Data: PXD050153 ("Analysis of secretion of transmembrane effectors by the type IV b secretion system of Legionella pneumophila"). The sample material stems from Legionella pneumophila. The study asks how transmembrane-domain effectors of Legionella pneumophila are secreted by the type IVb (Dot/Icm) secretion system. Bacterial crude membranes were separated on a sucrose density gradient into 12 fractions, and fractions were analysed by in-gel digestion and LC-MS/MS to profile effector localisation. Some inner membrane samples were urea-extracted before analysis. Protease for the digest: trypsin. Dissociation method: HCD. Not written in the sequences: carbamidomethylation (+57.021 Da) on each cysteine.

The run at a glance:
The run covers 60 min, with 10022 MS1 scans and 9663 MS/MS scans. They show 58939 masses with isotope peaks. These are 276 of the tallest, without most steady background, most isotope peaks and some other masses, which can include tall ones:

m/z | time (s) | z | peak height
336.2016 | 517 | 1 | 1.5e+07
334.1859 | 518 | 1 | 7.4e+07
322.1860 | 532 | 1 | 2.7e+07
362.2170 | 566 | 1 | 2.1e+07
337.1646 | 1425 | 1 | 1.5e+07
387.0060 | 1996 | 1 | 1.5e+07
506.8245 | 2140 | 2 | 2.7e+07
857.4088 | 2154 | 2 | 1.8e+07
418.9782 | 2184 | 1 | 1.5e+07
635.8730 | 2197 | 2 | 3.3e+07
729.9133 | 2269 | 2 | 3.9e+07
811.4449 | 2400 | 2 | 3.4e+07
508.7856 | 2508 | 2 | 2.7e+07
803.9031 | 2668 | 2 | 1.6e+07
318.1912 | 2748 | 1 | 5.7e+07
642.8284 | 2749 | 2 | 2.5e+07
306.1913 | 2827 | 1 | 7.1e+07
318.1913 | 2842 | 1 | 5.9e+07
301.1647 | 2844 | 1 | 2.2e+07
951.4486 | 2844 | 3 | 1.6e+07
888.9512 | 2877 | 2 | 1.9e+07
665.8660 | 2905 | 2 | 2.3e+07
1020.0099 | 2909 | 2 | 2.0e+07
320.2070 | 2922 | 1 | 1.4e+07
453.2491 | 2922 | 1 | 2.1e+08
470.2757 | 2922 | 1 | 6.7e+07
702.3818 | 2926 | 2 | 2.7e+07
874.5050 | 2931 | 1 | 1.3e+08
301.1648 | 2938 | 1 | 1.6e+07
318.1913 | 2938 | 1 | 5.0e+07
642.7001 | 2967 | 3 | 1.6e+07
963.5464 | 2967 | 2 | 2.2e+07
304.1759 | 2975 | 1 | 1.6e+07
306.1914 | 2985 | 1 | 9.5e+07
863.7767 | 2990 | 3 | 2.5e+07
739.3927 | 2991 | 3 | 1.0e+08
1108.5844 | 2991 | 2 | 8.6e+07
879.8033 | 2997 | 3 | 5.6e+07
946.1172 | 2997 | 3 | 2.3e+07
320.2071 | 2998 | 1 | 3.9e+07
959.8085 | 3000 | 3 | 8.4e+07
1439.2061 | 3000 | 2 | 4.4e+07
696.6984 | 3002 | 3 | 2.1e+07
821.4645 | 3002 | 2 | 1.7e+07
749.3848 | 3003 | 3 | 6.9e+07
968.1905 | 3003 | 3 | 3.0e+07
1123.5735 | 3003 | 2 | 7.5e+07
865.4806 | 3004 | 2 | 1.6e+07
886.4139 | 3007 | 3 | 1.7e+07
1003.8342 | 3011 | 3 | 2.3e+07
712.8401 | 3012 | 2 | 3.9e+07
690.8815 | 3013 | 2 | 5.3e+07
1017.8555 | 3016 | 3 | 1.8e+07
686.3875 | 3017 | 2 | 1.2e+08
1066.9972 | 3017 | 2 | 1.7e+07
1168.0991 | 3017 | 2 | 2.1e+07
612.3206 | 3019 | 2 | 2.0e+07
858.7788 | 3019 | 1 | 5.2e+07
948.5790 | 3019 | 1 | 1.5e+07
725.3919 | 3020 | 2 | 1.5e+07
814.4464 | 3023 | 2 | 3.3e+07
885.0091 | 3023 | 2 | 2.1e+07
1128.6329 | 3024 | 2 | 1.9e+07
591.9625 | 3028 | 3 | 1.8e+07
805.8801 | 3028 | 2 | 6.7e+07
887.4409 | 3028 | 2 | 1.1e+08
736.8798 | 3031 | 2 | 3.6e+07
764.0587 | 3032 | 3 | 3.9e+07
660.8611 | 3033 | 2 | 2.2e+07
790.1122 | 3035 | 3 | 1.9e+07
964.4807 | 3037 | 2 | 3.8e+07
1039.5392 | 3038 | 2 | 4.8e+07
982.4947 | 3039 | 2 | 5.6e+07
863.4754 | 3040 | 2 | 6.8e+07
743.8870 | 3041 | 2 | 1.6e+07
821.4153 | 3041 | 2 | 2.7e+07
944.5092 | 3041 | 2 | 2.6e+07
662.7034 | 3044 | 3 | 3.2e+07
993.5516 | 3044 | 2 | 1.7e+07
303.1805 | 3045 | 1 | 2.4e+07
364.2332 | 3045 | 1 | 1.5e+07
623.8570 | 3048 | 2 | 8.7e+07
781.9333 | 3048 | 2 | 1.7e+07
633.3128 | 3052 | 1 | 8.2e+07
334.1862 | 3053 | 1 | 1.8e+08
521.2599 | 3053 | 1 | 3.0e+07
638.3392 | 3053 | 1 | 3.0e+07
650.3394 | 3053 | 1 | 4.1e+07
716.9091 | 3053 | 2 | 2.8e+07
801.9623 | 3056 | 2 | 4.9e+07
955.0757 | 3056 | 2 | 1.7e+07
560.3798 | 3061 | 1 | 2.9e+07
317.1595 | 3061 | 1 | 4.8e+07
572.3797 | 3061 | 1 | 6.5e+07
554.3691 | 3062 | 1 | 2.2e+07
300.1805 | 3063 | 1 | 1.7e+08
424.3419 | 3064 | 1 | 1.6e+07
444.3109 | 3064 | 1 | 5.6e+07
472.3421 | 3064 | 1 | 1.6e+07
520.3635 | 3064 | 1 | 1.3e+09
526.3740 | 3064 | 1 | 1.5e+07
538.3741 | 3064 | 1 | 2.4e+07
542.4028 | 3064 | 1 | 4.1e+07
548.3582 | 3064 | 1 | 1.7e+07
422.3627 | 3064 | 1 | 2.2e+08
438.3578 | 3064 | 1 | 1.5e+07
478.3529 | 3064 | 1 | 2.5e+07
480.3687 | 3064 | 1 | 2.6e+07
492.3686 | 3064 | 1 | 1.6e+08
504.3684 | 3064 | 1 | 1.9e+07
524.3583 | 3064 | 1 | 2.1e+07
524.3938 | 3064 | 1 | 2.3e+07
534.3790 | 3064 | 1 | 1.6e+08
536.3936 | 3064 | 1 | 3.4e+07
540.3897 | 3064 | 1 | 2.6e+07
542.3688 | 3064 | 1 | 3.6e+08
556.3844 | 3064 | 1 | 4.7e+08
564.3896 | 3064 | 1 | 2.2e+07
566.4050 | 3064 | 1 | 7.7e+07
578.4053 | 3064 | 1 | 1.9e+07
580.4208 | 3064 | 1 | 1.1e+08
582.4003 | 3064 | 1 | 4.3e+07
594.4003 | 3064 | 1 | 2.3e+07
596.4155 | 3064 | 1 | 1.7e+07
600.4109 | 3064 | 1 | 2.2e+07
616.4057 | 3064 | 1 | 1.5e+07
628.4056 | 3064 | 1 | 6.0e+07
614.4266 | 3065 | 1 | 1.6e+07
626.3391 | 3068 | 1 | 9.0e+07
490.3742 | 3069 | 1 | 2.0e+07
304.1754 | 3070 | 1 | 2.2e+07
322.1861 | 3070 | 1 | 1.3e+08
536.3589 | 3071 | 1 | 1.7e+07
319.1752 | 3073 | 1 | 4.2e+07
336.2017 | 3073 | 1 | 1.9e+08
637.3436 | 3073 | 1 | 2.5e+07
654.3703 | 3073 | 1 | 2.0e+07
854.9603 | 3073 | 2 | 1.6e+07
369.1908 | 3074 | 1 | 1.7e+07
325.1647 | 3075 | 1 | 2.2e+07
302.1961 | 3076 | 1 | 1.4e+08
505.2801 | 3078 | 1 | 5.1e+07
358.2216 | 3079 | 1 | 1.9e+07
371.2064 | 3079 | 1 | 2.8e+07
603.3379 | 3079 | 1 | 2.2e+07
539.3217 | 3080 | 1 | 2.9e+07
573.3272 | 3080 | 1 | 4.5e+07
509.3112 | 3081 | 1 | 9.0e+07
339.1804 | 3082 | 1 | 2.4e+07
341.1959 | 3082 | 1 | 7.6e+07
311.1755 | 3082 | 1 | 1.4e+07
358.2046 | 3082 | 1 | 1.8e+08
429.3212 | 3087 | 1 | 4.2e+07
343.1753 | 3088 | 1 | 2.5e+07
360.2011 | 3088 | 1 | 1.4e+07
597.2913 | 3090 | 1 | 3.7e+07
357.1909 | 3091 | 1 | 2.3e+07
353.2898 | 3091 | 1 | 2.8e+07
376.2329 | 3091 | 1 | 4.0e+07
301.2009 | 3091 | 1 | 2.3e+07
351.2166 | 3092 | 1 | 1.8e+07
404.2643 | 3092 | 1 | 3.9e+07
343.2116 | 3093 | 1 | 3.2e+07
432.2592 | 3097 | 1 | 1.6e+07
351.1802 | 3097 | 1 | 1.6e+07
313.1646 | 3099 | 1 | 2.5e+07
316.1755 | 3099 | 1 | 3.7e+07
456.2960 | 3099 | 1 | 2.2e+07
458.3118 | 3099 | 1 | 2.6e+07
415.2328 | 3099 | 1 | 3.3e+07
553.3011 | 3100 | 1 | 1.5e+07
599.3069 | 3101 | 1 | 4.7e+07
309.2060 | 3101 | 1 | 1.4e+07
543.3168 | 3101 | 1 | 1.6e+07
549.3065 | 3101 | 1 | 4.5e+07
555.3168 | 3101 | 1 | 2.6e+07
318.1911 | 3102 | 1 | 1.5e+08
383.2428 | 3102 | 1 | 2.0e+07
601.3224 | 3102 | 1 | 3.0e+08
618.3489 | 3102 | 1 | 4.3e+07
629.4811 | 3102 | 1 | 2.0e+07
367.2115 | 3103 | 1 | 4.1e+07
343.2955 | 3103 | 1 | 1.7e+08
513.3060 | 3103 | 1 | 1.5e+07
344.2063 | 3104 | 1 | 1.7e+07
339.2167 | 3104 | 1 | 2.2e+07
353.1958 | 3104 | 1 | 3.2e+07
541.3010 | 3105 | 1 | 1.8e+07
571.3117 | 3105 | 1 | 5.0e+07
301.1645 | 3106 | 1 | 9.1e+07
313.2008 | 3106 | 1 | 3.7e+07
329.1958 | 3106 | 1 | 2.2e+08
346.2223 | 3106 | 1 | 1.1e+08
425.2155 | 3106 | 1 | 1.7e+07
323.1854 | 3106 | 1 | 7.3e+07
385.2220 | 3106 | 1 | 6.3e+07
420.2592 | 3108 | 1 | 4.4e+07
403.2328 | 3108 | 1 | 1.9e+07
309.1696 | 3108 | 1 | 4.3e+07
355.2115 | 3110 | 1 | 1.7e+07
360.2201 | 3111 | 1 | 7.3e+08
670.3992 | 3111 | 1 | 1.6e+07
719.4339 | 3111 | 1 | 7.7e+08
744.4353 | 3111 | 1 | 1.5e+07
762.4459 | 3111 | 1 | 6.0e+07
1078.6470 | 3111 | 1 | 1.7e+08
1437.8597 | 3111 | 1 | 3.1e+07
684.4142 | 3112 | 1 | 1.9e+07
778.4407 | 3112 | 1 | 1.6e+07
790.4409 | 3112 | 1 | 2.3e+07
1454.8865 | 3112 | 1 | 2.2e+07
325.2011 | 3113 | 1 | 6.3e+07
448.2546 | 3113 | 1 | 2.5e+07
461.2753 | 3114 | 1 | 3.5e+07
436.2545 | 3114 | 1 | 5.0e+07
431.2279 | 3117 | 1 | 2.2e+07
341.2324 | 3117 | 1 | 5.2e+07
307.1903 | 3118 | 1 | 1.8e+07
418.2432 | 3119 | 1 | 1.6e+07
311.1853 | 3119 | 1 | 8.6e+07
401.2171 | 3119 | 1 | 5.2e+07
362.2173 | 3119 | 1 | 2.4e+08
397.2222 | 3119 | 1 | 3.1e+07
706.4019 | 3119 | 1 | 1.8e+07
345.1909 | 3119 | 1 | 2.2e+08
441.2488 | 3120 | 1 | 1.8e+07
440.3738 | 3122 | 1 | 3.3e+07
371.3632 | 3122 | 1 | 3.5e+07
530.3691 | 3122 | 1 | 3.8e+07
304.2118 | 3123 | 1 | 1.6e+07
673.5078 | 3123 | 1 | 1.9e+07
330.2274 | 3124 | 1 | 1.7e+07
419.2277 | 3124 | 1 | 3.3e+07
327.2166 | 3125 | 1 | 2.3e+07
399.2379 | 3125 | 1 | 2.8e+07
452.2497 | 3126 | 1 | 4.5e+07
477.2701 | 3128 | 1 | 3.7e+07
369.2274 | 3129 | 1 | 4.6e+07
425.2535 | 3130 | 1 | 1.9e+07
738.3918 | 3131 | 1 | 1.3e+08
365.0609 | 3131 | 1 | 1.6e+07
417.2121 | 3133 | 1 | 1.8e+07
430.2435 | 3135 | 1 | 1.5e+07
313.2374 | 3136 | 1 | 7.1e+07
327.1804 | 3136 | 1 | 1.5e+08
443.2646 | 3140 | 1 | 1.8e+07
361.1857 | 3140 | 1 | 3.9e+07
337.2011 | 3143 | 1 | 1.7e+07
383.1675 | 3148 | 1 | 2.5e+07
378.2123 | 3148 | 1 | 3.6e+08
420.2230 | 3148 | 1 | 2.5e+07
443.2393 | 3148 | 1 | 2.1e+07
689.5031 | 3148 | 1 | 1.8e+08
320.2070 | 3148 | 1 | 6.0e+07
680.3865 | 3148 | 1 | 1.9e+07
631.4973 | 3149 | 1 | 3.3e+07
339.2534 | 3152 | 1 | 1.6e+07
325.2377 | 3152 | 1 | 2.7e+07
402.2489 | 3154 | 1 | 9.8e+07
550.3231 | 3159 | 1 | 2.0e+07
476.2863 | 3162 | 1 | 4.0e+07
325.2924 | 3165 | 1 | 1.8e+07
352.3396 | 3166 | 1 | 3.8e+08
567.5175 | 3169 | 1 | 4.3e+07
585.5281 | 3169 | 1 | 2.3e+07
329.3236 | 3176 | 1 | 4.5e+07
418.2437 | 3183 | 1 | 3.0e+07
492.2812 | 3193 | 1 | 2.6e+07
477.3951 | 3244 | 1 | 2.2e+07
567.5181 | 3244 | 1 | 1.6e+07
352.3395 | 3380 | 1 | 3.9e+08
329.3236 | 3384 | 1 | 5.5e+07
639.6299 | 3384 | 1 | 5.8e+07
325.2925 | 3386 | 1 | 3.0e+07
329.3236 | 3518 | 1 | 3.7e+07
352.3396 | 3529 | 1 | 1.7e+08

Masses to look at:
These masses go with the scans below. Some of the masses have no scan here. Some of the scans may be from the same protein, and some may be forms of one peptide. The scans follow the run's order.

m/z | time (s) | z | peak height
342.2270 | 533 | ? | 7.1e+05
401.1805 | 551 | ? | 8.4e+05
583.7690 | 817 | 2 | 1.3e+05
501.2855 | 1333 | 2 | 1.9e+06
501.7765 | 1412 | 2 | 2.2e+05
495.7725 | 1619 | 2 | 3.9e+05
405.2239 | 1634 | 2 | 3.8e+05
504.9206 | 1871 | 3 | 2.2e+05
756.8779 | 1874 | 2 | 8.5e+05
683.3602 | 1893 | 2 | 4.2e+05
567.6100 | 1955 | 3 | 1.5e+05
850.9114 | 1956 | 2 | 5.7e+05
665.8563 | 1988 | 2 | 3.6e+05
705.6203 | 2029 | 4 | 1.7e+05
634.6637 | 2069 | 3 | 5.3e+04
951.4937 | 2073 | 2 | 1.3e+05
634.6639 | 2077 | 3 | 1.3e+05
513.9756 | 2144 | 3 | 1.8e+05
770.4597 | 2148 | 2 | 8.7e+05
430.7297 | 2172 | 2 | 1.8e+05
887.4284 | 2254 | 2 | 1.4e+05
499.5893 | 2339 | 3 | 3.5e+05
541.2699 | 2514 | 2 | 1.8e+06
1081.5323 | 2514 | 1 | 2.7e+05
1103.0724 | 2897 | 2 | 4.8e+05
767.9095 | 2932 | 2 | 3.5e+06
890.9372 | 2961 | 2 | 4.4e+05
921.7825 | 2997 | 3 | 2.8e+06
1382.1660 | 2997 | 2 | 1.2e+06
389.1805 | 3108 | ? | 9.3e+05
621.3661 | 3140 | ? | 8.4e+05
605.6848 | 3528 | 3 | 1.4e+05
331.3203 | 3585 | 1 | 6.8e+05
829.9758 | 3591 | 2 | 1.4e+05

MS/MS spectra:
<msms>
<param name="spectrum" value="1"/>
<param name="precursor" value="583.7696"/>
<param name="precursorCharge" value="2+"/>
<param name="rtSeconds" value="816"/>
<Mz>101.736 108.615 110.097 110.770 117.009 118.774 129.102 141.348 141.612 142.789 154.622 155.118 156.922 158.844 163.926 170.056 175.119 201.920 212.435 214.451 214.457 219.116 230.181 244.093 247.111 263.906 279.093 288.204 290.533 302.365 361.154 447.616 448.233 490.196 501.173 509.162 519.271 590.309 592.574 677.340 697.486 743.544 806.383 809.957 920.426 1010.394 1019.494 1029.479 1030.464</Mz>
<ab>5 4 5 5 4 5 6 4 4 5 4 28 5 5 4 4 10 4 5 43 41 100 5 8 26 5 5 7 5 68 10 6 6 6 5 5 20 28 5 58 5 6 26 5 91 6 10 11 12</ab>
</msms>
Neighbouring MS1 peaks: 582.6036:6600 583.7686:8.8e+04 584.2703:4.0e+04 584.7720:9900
Identified fragments: 175.119: y1; 288.204: y2; 448.233: y3; 519.271: y4; 590.309: y5; 677.340: y6; 806.383: y7; 920.426: y8; 1019.494: y9; 247.111: b2; 361.154: b3; 490.196: b4; 219.116: a2; 244.093: int(NE)
Best candidate: M[Oxidation]VNESAACIR
Probability: 99%

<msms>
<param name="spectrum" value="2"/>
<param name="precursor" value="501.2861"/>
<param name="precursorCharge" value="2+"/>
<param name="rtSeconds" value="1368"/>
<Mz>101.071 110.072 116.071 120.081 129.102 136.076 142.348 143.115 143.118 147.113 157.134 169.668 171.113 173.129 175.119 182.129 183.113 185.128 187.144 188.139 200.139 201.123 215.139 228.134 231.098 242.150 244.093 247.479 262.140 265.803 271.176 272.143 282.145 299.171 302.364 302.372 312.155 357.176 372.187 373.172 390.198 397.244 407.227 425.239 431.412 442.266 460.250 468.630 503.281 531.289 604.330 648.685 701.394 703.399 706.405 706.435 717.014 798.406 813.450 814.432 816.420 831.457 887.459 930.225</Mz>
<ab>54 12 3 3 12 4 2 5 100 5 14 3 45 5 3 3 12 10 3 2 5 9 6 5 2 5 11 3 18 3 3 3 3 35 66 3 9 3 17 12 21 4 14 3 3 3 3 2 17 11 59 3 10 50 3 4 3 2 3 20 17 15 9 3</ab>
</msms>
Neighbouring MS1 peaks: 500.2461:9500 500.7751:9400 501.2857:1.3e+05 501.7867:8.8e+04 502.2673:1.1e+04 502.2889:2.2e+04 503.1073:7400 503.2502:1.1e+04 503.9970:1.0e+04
Identified fragments: 147.113: y1; 262.140: y2; 390.198: y3; 503.281: y4; 604.330: y5; 703.399: y6; 831.457: y7; 171.113: b2; 299.171: b3; 129.102: y1-18; 372.187: y3-18; 373.172: y3-17; 813.450: y7-18; 814.432: y7-17; 407.227: y7-18^2; 282.145: b3-17; 143.118: a2; 271.176: a3; 173.129: int(VT-28); 183.113: int(VT-18); 187.144: int(TL-28); 200.139: int(QV-28); 201.123: int(VT); 215.139: int(TL); 228.134: int(QV); 242.150: int(LQ); 244.093: int(QD); 357.176: int(LQD); 442.266: int(LQVT); 101.071: immonium Q
Best candidate: GLQVTLQDK
Probability: 99%

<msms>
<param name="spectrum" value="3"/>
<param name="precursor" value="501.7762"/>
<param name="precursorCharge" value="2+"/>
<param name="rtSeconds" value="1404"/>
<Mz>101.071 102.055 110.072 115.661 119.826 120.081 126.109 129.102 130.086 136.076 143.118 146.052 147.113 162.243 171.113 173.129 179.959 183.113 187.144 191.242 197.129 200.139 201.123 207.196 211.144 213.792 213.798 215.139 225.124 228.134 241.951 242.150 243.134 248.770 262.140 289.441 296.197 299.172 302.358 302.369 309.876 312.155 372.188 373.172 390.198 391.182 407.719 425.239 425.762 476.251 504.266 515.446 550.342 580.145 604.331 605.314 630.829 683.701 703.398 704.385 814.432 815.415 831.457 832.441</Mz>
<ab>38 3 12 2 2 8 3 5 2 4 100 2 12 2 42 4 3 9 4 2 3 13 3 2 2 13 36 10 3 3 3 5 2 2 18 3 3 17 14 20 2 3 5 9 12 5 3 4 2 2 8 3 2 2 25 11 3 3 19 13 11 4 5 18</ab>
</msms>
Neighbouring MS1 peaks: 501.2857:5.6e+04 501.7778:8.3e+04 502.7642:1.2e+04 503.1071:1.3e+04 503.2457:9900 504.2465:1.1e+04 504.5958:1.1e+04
Compared with scan 2, the neutral mass is about 0.98 Da heavier. Recurring here: scan 2's b2, b3, y1 and y2. Moved by the same mass: that scan's y3 to 391.182, y4 to 504.266, y5 to 605.314, y6 to 704.385, y7 to 832.441.
Identified fragments: 147.113: y1; 262.140: y2; 391.182: y3; 504.266: y4; 605.314: y5; 704.385: y6; 832.441: y7; 171.113: b2; 299.172: b3; 129.102: y1-18; 130.086: y1-17; 373.172: y3-18; 814.432: y7-18; 815.415: y7-17; 407.719: y7-18^2; 143.118: a2; 173.129: int(VT-28); 183.113: int(VT-18); 187.144: int(TL-28); 197.129: int(TL-18); 200.139: int(QV-28); 201.123: int(VT); 215.139: int(TL); 228.134: int(QV); 242.150: int(LQ); 243.134: int(LQ[Deamidated]); 101.071: immonium Q
Best candidate: GLQVTLQ[Deamidated]DK
Probability: 75%

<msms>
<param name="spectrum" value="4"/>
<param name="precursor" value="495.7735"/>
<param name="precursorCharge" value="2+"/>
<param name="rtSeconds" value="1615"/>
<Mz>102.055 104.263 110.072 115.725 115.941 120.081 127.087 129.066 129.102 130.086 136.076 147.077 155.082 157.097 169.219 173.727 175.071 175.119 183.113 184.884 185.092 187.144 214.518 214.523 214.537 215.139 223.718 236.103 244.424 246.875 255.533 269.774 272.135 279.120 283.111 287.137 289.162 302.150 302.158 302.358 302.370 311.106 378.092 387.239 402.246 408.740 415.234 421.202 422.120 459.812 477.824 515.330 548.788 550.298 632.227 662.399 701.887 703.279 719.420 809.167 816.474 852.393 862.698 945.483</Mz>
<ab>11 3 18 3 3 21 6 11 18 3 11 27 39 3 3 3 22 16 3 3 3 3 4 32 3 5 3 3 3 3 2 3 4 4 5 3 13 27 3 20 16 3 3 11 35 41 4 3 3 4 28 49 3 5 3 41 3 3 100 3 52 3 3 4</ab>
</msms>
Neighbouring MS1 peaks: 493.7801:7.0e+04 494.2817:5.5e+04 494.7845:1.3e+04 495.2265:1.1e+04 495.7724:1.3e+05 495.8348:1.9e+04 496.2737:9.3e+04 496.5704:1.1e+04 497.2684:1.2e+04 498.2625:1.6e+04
Identified fragments: 175.119: y1; 289.162: y2; 402.246: y3; 515.330: y4; 662.399: y5; 719.420: y6; 816.474: y7; 408.740: y7^2; 175.071: b2; 272.135: y2-17; 147.077: a2; 127.087: int(PG-28); 155.082: int(PG); 157.097: int(SP-28); 185.092: int(SP); 302.150: int(PGF); 415.234: int(PGFL); 120.081: immonium F
Best candidate: SSPGFLINR
Probability: 99%

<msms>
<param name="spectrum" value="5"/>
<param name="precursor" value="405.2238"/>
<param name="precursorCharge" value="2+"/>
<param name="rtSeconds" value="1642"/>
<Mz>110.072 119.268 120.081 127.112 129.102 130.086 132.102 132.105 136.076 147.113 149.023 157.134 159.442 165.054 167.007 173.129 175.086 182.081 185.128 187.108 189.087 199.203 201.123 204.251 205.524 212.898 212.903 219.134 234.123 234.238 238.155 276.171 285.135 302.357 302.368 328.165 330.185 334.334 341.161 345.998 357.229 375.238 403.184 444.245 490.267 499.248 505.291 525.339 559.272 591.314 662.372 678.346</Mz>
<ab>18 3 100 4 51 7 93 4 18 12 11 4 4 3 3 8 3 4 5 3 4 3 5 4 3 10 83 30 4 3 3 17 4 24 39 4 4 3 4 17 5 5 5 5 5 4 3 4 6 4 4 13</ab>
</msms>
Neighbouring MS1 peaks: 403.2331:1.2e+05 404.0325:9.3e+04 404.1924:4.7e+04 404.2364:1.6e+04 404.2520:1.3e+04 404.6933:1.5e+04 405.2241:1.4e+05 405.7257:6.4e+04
Identified fragments: 132.102: y1; 219.134: y2; 662.372: y6; 276.171: b2; 375.238: b3; 490.267: b4; 591.314: b5; 678.346: b6; 201.123: y2-18; 357.229: b3-18; 189.087: int(TS); 403.184: int(VDTS); 444.245: int(KVDT); 120.081: immonium F
Best candidate: FKVDTSL
Probability: 99%

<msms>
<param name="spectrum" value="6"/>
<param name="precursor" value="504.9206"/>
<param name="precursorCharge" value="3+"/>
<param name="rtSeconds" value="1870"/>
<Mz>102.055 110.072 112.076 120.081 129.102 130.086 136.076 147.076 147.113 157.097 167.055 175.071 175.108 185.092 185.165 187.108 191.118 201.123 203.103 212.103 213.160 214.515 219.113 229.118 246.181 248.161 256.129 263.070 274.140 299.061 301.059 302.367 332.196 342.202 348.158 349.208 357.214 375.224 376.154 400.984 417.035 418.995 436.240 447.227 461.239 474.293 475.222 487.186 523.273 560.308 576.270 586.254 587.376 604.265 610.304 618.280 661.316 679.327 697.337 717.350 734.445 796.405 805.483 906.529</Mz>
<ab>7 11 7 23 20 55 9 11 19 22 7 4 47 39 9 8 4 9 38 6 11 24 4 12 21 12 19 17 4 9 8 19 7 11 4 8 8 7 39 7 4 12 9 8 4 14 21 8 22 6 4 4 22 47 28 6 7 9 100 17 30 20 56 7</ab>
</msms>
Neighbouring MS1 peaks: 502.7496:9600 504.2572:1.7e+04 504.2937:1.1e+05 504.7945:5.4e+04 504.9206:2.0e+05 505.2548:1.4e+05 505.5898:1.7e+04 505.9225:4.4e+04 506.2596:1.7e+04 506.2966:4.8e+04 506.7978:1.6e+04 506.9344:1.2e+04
Identified fragments: 147.113: y1; 248.161: y2; 349.208: y3; 175.108: y3^2; 436.240: y4; 523.273: y5; 610.304: y6; 697.337: y7; 796.405: y8; 263.070: b2; 376.154: b3; 475.222: b4; 604.265: b5; 717.350: b6; 129.102: y1-18; 130.086: y1-17; 679.327: y7-18; 586.254: b5-18; 348.158: a3; 447.227: a4; 576.270: a5; 147.076: int(SS-28); 175.071: int(SS); 185.165: int(LV-28); 187.108: int(VS); 201.123: int(DL-28); 213.160: int(LV); 229.118: int(DL); 342.202: int(LVE); 102.055: immonium E
Best candidate: M[Oxidation]DLVEIVSSSSTTK
Probability: 99%
Another precursor seems to contribute: TTAFLVEVK, 2+, precursor 504.29. Ions: 203.103: b2; 246.181: y2; 274.140: b3; 375.224: y3; 474.293: y4; 587.376: y5; 734.445: y6; 805.483: y7; 906.529: y8

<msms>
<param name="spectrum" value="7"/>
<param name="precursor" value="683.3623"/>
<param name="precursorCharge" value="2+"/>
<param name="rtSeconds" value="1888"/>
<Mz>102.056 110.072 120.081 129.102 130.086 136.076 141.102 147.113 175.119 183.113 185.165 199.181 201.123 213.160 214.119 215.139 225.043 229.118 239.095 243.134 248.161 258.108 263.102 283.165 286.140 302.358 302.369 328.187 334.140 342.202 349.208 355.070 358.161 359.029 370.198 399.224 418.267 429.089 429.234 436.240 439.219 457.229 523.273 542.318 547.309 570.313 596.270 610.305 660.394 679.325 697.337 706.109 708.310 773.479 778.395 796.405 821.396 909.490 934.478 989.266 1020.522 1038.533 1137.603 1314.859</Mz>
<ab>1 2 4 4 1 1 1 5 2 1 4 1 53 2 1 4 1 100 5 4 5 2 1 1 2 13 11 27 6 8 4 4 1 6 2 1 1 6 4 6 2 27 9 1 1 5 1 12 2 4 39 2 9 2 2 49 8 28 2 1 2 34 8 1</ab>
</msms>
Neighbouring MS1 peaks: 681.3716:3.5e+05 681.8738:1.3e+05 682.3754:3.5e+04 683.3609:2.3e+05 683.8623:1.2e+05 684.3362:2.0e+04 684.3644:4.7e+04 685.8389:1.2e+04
Compared with scan 6, this peptide measures about 147.03 Da lighter. Shared peaks include scan 6's y1, y2, y3, y4, y5, y6, y7 and y8. Shifted by that mass: scan 6's b3 to 229.118 (b2 here), b4 to 328.187 (b3 here), b5 to 457.229 (b4 here), b6 to 570.313 (b5 here).
Identified fragments: 147.113: y1; 248.161: y2; 349.208: y3; 436.240: y4; 523.273: y5; 610.305: y6; 697.337: y7; 796.405: y8; 909.490: y9; 1038.533: y10; 1137.603: y11; 229.118: b2; 328.187: b3; 457.229: b4; 570.313: b5; 129.102: y1-18; 130.086: y1-17; 679.325: y7-18; 778.395: y8-18; 1020.522: y10-18; 439.219: b4-18; 201.123: a2; 429.234: a4; 542.318: a5; 185.165: int(LV-28); 213.160: int(LV); 215.139: int(EI-28); 243.134: int(EI); 342.202: int(LVE); 102.056: immonium E
Best candidate: DLVEIVSSSSTTK
Probability: 99%

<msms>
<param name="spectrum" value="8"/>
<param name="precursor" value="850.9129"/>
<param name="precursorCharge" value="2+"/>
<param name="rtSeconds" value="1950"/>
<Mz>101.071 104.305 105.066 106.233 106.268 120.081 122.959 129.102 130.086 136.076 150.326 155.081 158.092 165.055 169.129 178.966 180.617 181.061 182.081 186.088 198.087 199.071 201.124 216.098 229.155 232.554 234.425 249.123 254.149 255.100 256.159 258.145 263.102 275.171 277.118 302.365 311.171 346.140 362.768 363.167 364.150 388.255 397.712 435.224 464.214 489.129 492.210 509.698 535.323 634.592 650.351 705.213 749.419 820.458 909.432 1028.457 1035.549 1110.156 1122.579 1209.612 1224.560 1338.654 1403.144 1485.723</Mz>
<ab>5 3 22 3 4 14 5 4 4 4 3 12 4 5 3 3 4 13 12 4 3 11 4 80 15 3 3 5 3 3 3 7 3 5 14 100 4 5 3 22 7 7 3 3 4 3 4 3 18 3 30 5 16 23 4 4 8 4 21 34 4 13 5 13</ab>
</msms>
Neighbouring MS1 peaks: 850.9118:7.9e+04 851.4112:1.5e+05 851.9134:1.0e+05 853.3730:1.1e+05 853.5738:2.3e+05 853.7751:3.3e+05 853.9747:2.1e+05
Identified fragments: 275.171: y2; 388.255: y3; 535.323: y4; 650.351: y5; 749.419: y6; 820.458: y7; 1035.549: y9; 1122.579: y10; 1209.612: y11; 1338.654: y12; 1485.723: y13; 216.098: b2; 363.167: b3; 492.210: b4; 129.102: y1-18; 130.086: y1-17; 258.145: y2-17; 198.087: b2-18; 199.071: b2-17; 346.140: b3-17; 464.214: a4; 249.123: int(FE-28); 263.102: int(DF); 277.118: int(FE); 364.150: int(FES); 101.071: immonium Q; 120.081: immonium F
Best candidate: SQFESSSQAVDFLQK
Probability: 99%

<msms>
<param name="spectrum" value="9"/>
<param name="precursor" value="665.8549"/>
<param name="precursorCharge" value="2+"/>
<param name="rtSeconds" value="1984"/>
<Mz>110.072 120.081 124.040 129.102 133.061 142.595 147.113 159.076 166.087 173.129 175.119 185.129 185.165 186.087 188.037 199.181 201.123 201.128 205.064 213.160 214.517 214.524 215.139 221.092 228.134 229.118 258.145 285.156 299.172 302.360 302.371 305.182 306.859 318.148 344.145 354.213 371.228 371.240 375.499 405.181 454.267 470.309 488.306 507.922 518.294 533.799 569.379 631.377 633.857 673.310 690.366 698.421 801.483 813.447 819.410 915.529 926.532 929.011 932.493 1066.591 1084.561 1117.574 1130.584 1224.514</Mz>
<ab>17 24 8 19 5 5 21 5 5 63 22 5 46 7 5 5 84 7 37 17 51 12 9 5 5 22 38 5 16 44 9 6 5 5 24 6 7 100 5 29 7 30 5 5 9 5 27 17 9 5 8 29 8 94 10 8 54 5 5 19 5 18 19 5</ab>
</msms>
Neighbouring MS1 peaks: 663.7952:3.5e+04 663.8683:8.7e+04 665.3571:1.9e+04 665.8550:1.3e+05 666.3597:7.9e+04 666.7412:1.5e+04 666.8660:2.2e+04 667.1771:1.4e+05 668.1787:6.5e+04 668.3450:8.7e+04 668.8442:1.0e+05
Identified fragments: 175.119: y1; 371.240: y3; 470.309: y4; 569.379: y5; 698.421: y6; 813.447: y7; 926.532: y8; 1130.584: y10; 201.123: b2; 258.145: b3; 405.181: b4; 354.213: y3-17; 1066.591: y10-64; 454.267: b5-64; 173.129: a2; 633.857: p-64^2; 205.064: int(GM[Oxidation]); 229.118: int(ID); 318.148: int(LGM[Oxidation]); 344.145: int(DEV)
Best candidate: SLGM[Oxidation]IDEVVPVR
Probability: 99%

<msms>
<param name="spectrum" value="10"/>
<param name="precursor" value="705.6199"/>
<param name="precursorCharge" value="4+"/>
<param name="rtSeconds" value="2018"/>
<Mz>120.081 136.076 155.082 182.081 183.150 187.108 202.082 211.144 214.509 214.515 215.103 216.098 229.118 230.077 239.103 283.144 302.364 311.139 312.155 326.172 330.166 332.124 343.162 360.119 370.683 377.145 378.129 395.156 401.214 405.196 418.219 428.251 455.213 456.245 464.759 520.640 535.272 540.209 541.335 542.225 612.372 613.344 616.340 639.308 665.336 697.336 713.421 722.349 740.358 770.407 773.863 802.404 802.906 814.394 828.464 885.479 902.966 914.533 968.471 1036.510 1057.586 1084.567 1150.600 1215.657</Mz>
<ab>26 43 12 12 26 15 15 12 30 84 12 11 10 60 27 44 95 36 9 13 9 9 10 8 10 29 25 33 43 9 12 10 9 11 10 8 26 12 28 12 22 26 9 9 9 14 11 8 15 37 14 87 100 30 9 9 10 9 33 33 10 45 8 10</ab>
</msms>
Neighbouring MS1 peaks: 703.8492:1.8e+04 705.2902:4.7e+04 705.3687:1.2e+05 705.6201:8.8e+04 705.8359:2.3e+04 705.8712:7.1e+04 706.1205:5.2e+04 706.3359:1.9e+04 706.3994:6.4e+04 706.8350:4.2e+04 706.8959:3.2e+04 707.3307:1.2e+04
Identified fragments: 401.214: y3; 616.340: y5; 1036.510: y9; 697.336: y12^2; 802.404: y14^2; 535.272: y14^3; 428.251: b4; 541.335: b5; 612.372: b6; 713.421: b7; 464.759: b9^2; 1215.657: b12; 885.479: y8-64; 665.336: y12-64^2; 770.407: y14-64^2; 456.245: b9-17^2; 1084.567: b11-18; 312.155: int(EIS-18); 326.172: int(PLD); 330.166: int(EIS); 455.213: int(PLDE); 802.906: y14^2 M+1
Best candidate: KDAIIATNTSSIPLDEISSVM[Oxidation]SKPER as its M+1 isotope
Probability: 90%

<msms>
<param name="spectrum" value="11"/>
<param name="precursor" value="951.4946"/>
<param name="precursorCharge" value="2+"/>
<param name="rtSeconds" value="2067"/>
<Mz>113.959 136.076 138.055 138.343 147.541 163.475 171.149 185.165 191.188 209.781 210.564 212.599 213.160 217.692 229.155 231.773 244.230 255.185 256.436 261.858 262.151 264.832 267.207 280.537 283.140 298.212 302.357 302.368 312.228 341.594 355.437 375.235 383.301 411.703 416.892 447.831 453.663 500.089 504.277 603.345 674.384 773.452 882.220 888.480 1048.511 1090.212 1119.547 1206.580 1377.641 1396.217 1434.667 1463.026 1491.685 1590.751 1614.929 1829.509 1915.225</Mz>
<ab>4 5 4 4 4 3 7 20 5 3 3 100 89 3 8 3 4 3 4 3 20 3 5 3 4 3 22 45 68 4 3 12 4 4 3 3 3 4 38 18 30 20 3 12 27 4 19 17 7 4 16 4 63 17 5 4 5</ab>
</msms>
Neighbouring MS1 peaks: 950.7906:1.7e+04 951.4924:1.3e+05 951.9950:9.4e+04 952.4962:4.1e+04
Identified fragments: 262.151: y2; 375.235: y3; 504.277: y4; 603.345: y5; 674.384: y6; 773.452: y7; 888.480: y8; 1048.511: y9; 1119.547: y10; 1206.580: y11; 1377.641: y13; 1434.667: y14; 1491.685: y15; 1590.751: y16; 213.160: b2; 312.228: b3; 185.165: a2
Best candidate: VLVVGGGNSACDVAVEISR
Probability: 99%

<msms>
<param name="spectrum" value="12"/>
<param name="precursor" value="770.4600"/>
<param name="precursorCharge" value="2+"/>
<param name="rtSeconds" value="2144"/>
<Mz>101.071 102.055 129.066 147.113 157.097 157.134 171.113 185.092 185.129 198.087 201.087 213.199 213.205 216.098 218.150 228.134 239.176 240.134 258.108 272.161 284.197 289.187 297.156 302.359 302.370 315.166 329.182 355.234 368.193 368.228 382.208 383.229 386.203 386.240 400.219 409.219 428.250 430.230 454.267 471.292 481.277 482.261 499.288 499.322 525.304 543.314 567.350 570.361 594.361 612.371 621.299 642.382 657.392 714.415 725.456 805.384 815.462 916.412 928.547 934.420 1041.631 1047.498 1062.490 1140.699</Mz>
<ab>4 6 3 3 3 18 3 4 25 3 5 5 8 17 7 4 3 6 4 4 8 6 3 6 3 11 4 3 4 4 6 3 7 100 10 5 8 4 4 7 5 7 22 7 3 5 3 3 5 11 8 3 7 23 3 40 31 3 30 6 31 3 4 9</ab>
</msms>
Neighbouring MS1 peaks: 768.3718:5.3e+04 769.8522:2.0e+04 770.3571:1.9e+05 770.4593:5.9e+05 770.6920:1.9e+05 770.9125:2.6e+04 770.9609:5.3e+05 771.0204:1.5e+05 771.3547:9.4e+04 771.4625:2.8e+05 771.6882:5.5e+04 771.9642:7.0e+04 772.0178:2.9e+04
Identified fragments: 147.113: y1; 218.150: y2; 289.187: y3; 386.240: y4; 499.322: y5; 570.361: y6; 657.392: y7; 714.415: y8; 815.462: y9; 928.547: y10; 1041.631: y11; 1140.699: y12; 185.129: b2; 272.161: b3; 400.219: b4; 499.288: b5; 612.371: b6; 725.456: b7; 368.228: y4-18; 382.208: b4-18; 481.277: b5-18; 482.261: b5-17; 594.361: b6-18; 157.134: a2; 471.292: a5; 198.087: int(SQ-18); 216.098: int(SQ); 228.134: int(QV); 240.134: int(PAA); 297.156: int(SQV-18); 315.166: int(SQV); 329.182: int(LSQ); 428.250: int(LSQV); 101.071: immonium Q
Best candidate: ALSQVILTGSAIPAAK
Probability: 99%
Another precursor seems to contribute: ALVAYDEDGLAEGAEPSPDSFR, 3+, precursor 770.36. Ions: 284.197: b3; 355.234: b4; 409.219: y3; 621.299: y5; 805.384: y7; 934.420: b9; 1047.498: b10; 1062.490: y10

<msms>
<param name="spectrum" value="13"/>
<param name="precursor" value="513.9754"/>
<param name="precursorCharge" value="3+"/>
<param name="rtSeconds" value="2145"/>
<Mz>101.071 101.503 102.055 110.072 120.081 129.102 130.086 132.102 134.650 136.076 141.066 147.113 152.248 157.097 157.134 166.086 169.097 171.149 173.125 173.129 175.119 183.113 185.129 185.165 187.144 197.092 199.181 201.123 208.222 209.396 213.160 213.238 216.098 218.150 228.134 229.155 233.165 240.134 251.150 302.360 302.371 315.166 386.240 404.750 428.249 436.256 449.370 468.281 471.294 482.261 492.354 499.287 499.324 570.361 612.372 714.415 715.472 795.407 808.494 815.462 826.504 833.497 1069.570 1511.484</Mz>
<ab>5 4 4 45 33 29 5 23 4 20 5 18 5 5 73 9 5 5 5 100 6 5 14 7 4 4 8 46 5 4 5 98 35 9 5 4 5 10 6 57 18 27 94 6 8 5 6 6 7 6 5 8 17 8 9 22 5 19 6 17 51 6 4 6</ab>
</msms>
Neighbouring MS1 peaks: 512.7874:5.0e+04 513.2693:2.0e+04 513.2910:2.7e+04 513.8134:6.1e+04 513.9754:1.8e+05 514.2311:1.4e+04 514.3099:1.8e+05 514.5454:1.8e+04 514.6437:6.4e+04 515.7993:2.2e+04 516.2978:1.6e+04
Same neutral mass as scan 12, in a different charge state and at about the same time. Recurring here: that scan's b6, y1, y2, y4, y5, y6, y8 and y9.
Identified fragments: 147.113: y1; 218.150: y2; 386.240: y4; 499.324: y5; 570.361: y6; 714.415: y8; 815.462: y9; 185.129: b2; 499.287: b5; 612.372: b6; 826.504: b8; 129.102: y1-18; 130.086: y1-17; 201.123: y2-17; 482.261: b5-17; 808.494: b8-18; 157.134: a2; 471.294: a5; 216.098: int(GSA); 240.134: int(PAA); 315.166: int(SQV); 428.249: int(LSQV); 101.071: immonium Q
Best candidate: ALSQVILTGSAIPAAK
Probability: 99%

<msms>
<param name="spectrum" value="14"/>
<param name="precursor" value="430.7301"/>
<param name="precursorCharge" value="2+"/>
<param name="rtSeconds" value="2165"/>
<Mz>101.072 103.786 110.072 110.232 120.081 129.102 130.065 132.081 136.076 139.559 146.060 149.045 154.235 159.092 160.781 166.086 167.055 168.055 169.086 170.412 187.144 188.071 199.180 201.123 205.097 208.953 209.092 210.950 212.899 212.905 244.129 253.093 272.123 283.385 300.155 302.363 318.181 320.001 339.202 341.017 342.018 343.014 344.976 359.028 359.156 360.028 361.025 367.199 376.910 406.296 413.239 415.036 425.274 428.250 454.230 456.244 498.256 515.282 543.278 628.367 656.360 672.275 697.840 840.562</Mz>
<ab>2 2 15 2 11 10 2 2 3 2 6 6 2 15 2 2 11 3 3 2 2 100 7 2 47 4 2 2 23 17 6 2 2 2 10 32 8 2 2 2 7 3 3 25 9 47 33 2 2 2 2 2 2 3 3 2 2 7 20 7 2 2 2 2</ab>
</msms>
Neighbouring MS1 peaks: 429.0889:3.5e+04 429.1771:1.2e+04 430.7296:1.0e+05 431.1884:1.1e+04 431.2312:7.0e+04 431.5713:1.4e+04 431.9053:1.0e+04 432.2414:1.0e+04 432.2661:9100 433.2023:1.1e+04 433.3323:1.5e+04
Identified fragments: 205.097: y1; 318.181: y2; 244.129: b2; 359.156: b3; 543.278: b5; 656.360: b6; 515.282: a5; 628.367: a6; 159.092: immonium W
Best candidate: DKDAILW
Probability: 85%

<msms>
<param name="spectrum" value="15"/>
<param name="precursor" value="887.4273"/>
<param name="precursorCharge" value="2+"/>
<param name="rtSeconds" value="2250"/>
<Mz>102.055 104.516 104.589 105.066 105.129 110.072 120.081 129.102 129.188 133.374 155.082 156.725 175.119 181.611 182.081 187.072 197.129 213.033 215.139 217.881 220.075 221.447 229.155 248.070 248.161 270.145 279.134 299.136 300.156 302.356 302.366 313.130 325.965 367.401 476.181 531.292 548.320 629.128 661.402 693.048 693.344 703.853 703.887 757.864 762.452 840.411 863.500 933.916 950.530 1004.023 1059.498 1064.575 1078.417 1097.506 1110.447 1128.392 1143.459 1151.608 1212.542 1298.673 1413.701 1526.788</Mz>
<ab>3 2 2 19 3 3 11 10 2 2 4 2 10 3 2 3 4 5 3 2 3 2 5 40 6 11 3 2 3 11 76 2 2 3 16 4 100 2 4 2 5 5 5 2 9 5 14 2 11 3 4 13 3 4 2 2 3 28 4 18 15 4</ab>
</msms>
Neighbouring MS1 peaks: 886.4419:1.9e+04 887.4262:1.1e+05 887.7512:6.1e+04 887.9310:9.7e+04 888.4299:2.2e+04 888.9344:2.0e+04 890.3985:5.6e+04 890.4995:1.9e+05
Identified fragments: 175.119: y1; 548.320: y4; 661.402: y5; 762.452: y6; 863.500: y7; 950.530: y8; 1064.575: y9; 1151.608: y10; 1298.673: y11; 1413.701: y12; 1526.788: y13; 248.070: b2; 476.181: b4; 531.292: y4-17; 220.075: a2; 197.129: int(TI-18); 215.139: int(TI); 120.081: immonium F
Best candidate: SCIDFSNSTTIPLYR
Probability: 99%

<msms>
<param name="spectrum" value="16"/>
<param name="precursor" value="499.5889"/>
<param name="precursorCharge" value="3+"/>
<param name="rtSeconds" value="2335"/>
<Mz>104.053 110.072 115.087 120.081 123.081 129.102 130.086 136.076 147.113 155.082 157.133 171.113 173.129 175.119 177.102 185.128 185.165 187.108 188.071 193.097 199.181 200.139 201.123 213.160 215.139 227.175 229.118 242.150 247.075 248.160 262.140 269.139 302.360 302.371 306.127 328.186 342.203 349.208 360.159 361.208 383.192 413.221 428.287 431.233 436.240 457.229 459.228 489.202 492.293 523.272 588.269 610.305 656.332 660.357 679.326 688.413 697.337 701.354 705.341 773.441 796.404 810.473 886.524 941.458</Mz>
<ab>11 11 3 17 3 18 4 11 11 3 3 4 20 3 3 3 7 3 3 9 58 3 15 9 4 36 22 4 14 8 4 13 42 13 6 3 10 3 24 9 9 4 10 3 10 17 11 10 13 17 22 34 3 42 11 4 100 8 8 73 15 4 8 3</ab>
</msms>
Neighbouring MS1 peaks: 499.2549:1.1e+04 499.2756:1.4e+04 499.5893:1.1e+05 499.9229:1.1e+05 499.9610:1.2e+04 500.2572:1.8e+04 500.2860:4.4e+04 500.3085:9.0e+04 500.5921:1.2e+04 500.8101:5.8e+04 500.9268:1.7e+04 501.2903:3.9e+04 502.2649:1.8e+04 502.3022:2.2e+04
Relative to scan 6, this peptide measures about 16.00 Da lighter. Shared peaks include scan 6's y1, y2, y3, y4, y5, y6, y7 and y8. Moved by the same mass: that scan's b2 to 247.075, b3 to 360.159, b4 to 459.228, b5 to 588.269, b6 to 701.354.
Identified fragments: 147.113: y1; 248.160: y2; 349.208: y3; 436.240: y4; 523.272: y5; 262.140: y5^2; 610.305: y6; 697.337: y7; 796.404: y8; 247.075: b2; 360.159: b3; 459.228: b4; 588.269: b5; 701.354: b6; 129.102: y1-18; 130.086: y1-17; 679.326: y7-18; 431.233: a4; 328.186: int(DLV); 342.203: int(LVE); 457.229: int(DLVE); 104.053: immonium M
Best candidate: MDLVEIVSSSSTTK
Probability: 99%
Another precursor seems to contribute: LLIGLEVDK, 2+, precursor 500.31. Ions: 227.175: b2; 361.208: y3; 660.357: y6; 773.441: y7; 886.524: y8

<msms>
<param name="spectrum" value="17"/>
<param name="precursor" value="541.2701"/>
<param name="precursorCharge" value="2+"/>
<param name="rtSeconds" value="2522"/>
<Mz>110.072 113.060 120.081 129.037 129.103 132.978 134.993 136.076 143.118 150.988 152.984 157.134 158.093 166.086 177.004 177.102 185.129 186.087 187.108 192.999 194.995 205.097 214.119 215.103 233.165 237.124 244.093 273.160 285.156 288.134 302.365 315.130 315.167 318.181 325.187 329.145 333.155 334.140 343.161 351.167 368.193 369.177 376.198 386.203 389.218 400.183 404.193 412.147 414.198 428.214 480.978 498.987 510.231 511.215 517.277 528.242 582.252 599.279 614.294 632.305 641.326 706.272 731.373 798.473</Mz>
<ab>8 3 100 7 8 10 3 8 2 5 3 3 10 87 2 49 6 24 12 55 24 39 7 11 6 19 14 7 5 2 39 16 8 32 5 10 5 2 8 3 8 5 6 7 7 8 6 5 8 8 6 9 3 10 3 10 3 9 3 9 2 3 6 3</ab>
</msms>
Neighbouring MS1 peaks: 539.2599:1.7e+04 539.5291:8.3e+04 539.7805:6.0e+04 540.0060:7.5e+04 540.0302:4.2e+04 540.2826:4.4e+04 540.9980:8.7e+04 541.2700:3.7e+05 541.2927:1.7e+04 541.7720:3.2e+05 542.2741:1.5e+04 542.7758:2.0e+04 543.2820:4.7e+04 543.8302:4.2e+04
Identified fragments: 166.086: y1; 237.124: y2; 351.167: y3; 205.097: b2; 318.181: b3; 389.218: b4; 517.277: b6; 632.305: b7; 731.373: b8; 333.155: y3-18; 334.140: y3-17; 614.294: b7-18; 177.102: a2; 157.134: int(IA-28); 158.093: int(NA-28); 185.129: int(IA); 186.087: int(NA); 187.108: int(DV-28); 214.119: int(VN); 215.103: int(DV); 244.093: int(GAD); 285.156: int(VNA); 315.130: int(AGAD); 329.145: int(DVN); 343.161: int(GADV); 400.183: int(ADVN); 120.081: immonium F
Best candidate: GFIAGADVNAF
Probability: 99%

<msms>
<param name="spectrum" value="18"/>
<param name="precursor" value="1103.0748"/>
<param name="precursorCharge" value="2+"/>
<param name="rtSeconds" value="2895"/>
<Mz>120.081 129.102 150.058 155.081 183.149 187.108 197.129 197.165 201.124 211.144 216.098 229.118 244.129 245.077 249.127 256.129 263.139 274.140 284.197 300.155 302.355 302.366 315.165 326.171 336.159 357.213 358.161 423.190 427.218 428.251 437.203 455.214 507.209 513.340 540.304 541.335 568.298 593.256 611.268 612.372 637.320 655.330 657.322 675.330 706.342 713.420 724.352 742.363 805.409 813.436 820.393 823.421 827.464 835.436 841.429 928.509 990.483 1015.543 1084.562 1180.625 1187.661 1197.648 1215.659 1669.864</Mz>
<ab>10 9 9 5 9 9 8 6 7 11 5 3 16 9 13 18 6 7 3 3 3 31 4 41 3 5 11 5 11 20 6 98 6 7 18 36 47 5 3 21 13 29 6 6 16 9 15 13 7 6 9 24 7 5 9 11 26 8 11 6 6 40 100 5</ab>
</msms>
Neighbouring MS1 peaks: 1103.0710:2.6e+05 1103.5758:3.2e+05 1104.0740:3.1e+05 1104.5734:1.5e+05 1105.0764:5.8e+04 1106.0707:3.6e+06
Identified fragments: 150.058: y1; 249.127: y2; 336.159: y3; 423.190: y4; 990.483: y9; 244.129: b2; 315.165: b3; 428.251: b4; 541.335: b5; 612.372: b6; 713.420: b7; 827.464: b8; 928.509: b9; 1015.543: b10; 1215.659: b12; 1669.864: b16; 835.436: b16^2; 1084.562: b11-18; 1197.648: b12-18; 513.340: a5; 1187.661: a12; 256.129: int(SSV-18); 274.140: int(SSV); 300.155: int(DAI); 326.171: int(PLD); 358.161: int(LDE); 455.214: int(PLDE); 568.298: int(PLDEI); 655.330: int(PLDEIS)
Best candidate: KDAIIATNTSSIPLDEISSVM
Probability: 99%

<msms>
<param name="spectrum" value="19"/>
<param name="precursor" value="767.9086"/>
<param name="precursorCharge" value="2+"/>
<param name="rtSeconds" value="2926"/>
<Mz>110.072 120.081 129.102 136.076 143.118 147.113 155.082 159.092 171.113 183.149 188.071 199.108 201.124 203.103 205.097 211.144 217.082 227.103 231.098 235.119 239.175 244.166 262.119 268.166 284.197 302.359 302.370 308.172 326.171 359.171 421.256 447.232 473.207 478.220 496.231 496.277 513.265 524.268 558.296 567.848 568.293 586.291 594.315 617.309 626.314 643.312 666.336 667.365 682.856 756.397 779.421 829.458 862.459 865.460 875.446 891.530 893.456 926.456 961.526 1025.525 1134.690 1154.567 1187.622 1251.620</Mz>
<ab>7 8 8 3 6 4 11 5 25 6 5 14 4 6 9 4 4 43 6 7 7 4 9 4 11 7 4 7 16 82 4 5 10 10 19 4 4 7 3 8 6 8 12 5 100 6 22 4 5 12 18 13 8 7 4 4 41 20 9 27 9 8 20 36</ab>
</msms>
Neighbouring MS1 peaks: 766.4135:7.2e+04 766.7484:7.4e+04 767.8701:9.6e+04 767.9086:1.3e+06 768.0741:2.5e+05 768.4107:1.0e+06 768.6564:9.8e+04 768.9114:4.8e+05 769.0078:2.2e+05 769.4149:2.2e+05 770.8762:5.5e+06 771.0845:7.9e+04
Identified fragments: 205.097: y1; 262.119: y2; 359.171: y3; 496.231: y4; 666.336: y6; 779.421: y7; 926.456: y8; 1025.525: y9; 513.265: y9^2; 1154.567: y10; 1251.620: y11; 626.314: y11^2; 682.856: y12^2; 171.113: b2; 284.197: b3; 756.397: b7; 478.220: y4-18; 862.459: y8-64; 961.526: y9-64; 1187.622: y11-64; 594.315: y11-64^2; 617.309: y11-18^2; 143.118: a2; 155.082: int(PG); 183.149: int(LP-28); 199.108: int(PE-28); 211.144: int(LP); 227.103: int(PE); 235.119: int(HP); 268.166: int(GLP); 308.172: int(GIH); 326.171: int(PEV); 421.256: int(LGIH); 473.207: int(PEVM[Oxidation]); 586.291: int(PEVM[Oxidation]L); 643.312: int(PEVM[Oxidation]LG); 110.072: immonium H; 159.092: immonium W
Best candidate: IGLPEVM[Oxidation]LGIHPGW
Probability: 99%

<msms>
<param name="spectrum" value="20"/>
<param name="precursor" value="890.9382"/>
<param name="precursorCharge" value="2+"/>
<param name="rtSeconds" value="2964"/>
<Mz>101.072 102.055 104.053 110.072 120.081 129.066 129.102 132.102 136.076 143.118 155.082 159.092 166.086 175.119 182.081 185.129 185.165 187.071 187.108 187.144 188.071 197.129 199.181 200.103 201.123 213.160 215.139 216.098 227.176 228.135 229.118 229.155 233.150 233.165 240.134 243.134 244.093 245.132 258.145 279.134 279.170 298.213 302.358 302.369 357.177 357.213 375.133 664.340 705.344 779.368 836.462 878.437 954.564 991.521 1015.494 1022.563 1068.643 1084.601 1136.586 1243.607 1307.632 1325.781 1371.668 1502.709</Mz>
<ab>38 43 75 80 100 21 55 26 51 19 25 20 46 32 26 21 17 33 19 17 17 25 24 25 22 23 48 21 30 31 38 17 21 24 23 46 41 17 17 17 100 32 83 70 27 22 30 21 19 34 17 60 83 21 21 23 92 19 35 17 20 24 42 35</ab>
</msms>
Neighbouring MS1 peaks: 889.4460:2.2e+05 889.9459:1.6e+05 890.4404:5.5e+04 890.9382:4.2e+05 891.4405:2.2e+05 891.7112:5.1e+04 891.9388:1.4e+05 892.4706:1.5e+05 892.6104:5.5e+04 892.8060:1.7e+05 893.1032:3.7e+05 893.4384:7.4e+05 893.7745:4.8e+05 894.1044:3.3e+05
Identified fragments: 166.086: y1; 279.170: y2; 258.145: b2; 357.213: b3; 1015.494: b9; 1243.607: b11; 1371.668: b13; 1502.709: b14; 240.134: b2-18; 102.055: a1; 244.093: int(DAG); 357.177: int(LDAG); 375.133: int(DAGM); 104.053: immonium M; 120.081: immonium F
Best candidate: EKVVEDSDLLDAGMIF
Probability: 90%

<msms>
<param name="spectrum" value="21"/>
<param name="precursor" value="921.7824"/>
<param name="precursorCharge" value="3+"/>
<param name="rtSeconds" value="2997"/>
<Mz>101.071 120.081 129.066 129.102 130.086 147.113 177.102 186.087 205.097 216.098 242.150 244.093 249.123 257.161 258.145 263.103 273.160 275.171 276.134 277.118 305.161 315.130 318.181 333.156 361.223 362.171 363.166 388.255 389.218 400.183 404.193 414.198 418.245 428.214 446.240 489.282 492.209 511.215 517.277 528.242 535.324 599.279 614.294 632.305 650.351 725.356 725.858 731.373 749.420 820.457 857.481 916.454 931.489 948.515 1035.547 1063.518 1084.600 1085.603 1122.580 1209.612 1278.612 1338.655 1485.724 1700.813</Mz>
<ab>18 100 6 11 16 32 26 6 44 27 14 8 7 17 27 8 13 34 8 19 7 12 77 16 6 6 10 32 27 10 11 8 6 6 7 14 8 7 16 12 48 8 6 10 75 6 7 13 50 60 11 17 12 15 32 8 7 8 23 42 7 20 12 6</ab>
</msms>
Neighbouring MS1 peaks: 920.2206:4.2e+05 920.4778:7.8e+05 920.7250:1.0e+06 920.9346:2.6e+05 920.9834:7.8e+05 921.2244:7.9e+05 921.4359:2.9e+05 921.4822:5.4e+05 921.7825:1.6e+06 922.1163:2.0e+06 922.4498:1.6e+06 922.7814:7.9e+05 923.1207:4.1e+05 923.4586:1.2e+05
Compared with scan 8, this peptide measures about 1062.51 Da heavier. Recurring here: that scan's y5, y6, y7, y9, y10, y11, y12 and y13. Shifted by that mass: that scan's b2 to 1278.612 (b13 here).
Identified fragments: 147.113: y1; 275.171: y2; 388.255: y3; 535.324: y4; 650.351: y5; 749.420: y6; 820.457: y7; 948.515: y8; 1035.547: y9; 1122.580: y10; 1209.612: y11; 1338.655: y12; 1485.724: y13; 1700.813: y15; 205.097: b2; 318.181: b3; 389.218: b4; 446.240: b5; 517.277: b6; 632.305: b7; 731.373: b8; 916.454: b10; 1063.518: b11; 1278.612: b13; 129.102: y1-18; 130.086: y1-17; 257.161: y2-18; 258.145: y2-17; 931.489: y8-17; 614.294: b7-18; 177.102: a2; 361.223: a4; 418.245: a5; 489.282: a6; 129.066: int(AG); 186.087: int(NA); 216.098: int(SQ); 242.150: int(LQ); 244.093: int(GAD); 249.123: int(FE-28); 263.103: int(DF); 276.134: int(QF); 277.118: int(FE); 315.130: int(AGAD); 333.156: int(NAF); 362.171: int(VDF); 363.166: int(FSQ); 400.183: int(ADVN); 414.198: int(QAVD); 492.209: int(SQFE); 101.071: immonium Q; 120.081: immonium F
Best candidate: GFIAGADVNAFSQFESSSQAVDFLQK
Probability: 99%

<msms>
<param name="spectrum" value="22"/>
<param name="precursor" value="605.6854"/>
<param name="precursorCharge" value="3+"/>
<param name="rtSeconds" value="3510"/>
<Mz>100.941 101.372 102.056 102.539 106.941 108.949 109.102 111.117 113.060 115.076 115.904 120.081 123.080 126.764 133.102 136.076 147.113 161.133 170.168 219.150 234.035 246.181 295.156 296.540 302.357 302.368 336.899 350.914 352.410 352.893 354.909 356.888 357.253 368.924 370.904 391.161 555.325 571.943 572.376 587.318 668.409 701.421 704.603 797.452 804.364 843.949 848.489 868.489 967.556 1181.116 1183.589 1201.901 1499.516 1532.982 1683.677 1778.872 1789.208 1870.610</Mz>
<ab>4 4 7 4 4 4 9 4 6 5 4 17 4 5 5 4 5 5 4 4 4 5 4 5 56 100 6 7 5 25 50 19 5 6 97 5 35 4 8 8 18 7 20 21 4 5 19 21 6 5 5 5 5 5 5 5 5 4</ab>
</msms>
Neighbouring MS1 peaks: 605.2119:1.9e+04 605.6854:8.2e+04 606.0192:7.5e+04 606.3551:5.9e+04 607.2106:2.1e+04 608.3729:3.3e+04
Identified fragments: 147.113: y1; 246.181: y2; 572.376: y5; 701.421: y6; 848.489: y7; 555.325: b5; 668.409: b6; 797.452: b7; 868.489: b8; 967.556: b9; 391.161: int(FEN); 102.056: immonium E; 120.081: immonium F
Best candidate: RADVIIEAVFENLVVK
Probability: 99%

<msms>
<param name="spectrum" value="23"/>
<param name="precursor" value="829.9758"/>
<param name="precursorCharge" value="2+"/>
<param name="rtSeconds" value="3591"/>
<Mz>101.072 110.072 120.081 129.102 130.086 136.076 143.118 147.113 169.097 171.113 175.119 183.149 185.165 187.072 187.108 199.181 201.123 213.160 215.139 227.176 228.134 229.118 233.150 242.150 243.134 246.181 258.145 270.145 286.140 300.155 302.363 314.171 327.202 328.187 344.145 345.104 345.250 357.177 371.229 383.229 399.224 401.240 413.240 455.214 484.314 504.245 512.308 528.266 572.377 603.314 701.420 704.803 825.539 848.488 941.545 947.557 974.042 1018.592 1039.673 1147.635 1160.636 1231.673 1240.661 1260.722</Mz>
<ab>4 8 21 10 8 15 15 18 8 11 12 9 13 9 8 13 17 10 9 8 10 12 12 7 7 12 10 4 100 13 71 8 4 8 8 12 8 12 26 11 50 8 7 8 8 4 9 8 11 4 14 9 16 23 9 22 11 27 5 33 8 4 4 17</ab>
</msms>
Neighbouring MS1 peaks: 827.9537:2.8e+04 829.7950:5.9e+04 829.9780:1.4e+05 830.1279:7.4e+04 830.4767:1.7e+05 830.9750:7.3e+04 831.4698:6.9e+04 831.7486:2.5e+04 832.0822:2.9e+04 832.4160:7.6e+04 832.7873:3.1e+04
Relative to scan 22, the neutral mass is about 156.10 Da lighter. Recurring here: that scan's y1, y2, y5, y6 and y7. Shifted by that mass: scan 22's b5 to 399.224 (b4 here), b6 to 512.308 (b5 here).
Identified fragments: 147.113: y1; 246.181: y2; 345.250: y3; 572.377: y5; 701.420: y6; 848.488: y7; 947.557: y8; 1018.592: y9; 1147.635: y10; 1260.722: y11; 187.072: b2; 286.140: b3; 399.224: b4; 512.308: b5; 129.102: y1-18; 130.086: y1-17; 258.145: a3; 371.229: a4; 484.314: a5; 143.118: int(AV-28); 171.113: int(AV); 185.165: int(VI-28); 199.181: int(II-28); 213.160: int(VI); 215.139: int(IE-28); 227.176: int(II); 228.134: int(NL); 243.134: int(IE); 300.155: int(EAV); 314.171: int(IEA); 327.202: int(NLV); 328.187: int(DVI); 357.177: int(ENL); 413.240: int(IEAV); 504.245: int(FENL); 120.081: immonium F
Best candidate: ADVIIEAVFENLVVK
Probability: 99%

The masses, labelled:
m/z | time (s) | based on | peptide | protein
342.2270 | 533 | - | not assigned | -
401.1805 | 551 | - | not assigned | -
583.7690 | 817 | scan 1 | M[Oxidation]VNESAACIR | enoyl-CoA hydratase (A0AAN5PHH2)
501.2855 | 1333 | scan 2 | GLQVTLQDK | enoyl-CoA hydratase (A0AAN5PHH2)
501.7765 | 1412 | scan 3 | GLQVTLQ[Deamidated]DK (uncertain) | enoyl-CoA hydratase (A0AAN5PHH2), if the peptide is right
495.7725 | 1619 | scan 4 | SSPGFLINR | enoyl-CoA hydratase (A0AAN5PHH2)
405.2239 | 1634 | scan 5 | FKVDTSL | enoyl-CoA hydratase (A0AAN5PHH2)
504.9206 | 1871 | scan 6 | M[Oxidation]DLVEIVSSSSTTK | enoyl-CoA hydratase (A0AAN5PHH2)
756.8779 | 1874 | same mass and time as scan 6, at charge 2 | M[Oxidation]DLVEIVSSSSTTK | enoyl-CoA hydratase (A0AAN5PHH2)
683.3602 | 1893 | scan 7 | DLVEIVSSSSTTK | enoyl-CoA hydratase (A0AAN5PHH2)
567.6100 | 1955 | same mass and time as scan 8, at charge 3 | SQFESSSQAVDFLQK | enoyl-CoA hydratase (A0AAN5PHH2)
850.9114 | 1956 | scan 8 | SQFESSSQAVDFLQK | enoyl-CoA hydratase (A0AAN5PHH2)
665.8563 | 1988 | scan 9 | SLGM[Oxidation]IDEVVPVR | enoyl-CoA hydratase (A0AAN5PHH2)
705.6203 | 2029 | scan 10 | KDAIIATNTSSIPLDEISSVM[Oxidation]SKPER as its M+1 isotope | enoyl-CoA hydratase (A0AAN5PHH2)
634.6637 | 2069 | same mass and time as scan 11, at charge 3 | VLVVGGGNSACDVAVEISR | Monooxygenase (A0A2S6F1P4)
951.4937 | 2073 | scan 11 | VLVVGGGNSACDVAVEISR | Monooxygenase (A0A2S6F1P4)
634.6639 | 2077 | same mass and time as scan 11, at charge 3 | VLVVGGGNSACDVAVEISR | Monooxygenase (A0A2S6F1P4)
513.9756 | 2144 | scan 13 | ALSQVILTGSAIPAAK | enoyl-CoA hydratase (A0AAN5PHH2)
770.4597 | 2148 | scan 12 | ALSQVILTGSAIPAAK | enoyl-CoA hydratase (A0AAN5PHH2)
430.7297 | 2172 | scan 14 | DKDAILW | enoyl-CoA hydratase (A0AAN5PHH2)
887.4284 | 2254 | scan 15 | SCIDFSNSTTIPLYR | Monooxygenase (A0A2S6F1P4)
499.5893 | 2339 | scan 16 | MDLVEIVSSSSTTK | enoyl-CoA hydratase (A0AAN5PHH2)
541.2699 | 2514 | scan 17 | GFIAGADVNAF | enoyl-CoA hydratase (A0AAN5PHH2)
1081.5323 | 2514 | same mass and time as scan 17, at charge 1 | GFIAGADVNAF | enoyl-CoA hydratase (A0AAN5PHH2)
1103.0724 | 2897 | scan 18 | KDAIIATNTSSIPLDEISSVM | enoyl-CoA hydratase (A0AAN5PHH2)
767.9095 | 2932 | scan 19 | IGLPEVM[Oxidation]LGIHPGW | enoyl-CoA hydratase (A0AAN5PHH2)
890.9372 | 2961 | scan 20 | EKVVEDSDLLDAGMIF | enoyl-CoA hydratase (A0AAN5PHH2)
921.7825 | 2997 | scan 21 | GFIAGADVNAFSQFESSSQAVDFLQK | enoyl-CoA hydratase (A0AAN5PHH2)
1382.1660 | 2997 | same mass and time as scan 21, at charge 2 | GFIAGADVNAFSQFESSSQAVDFLQK | enoyl-CoA hydratase (A0AAN5PHH2)
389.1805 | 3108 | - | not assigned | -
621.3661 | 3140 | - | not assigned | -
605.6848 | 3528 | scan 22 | RADVIIEAVFENLVVK | enoyl-CoA hydratase (A0AAN5PHH2)
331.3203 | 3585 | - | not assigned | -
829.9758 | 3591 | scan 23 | ADVIIEAVFENLVVK | enoyl-CoA hydratase (A0AAN5PHH2)

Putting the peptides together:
- Scans 1, 2, 4, 5, 6, 7, 8, 9, 10, 12, 13, 14, 16, 17, 18, 19, 20, 21, 22 and 23: 18 peptides of enoyl-CoA hydratase (JBJ86_02880, A0AAN5PHH2). These scans cover residues 12-18, 64-89, 136-149, 164-179, 182-193, 330-338, 382-397, 410-435, 448-461, 483-491, 603-628 and 666-672 of its 672 residues. Scan 3 may belong here too.
- Scans 11 and 15: 2 peptides of Monooxygenase (C3928_04825, A0A2S6F1P4). These scans cover residues 189-207 and 337-351 of its 447 residues.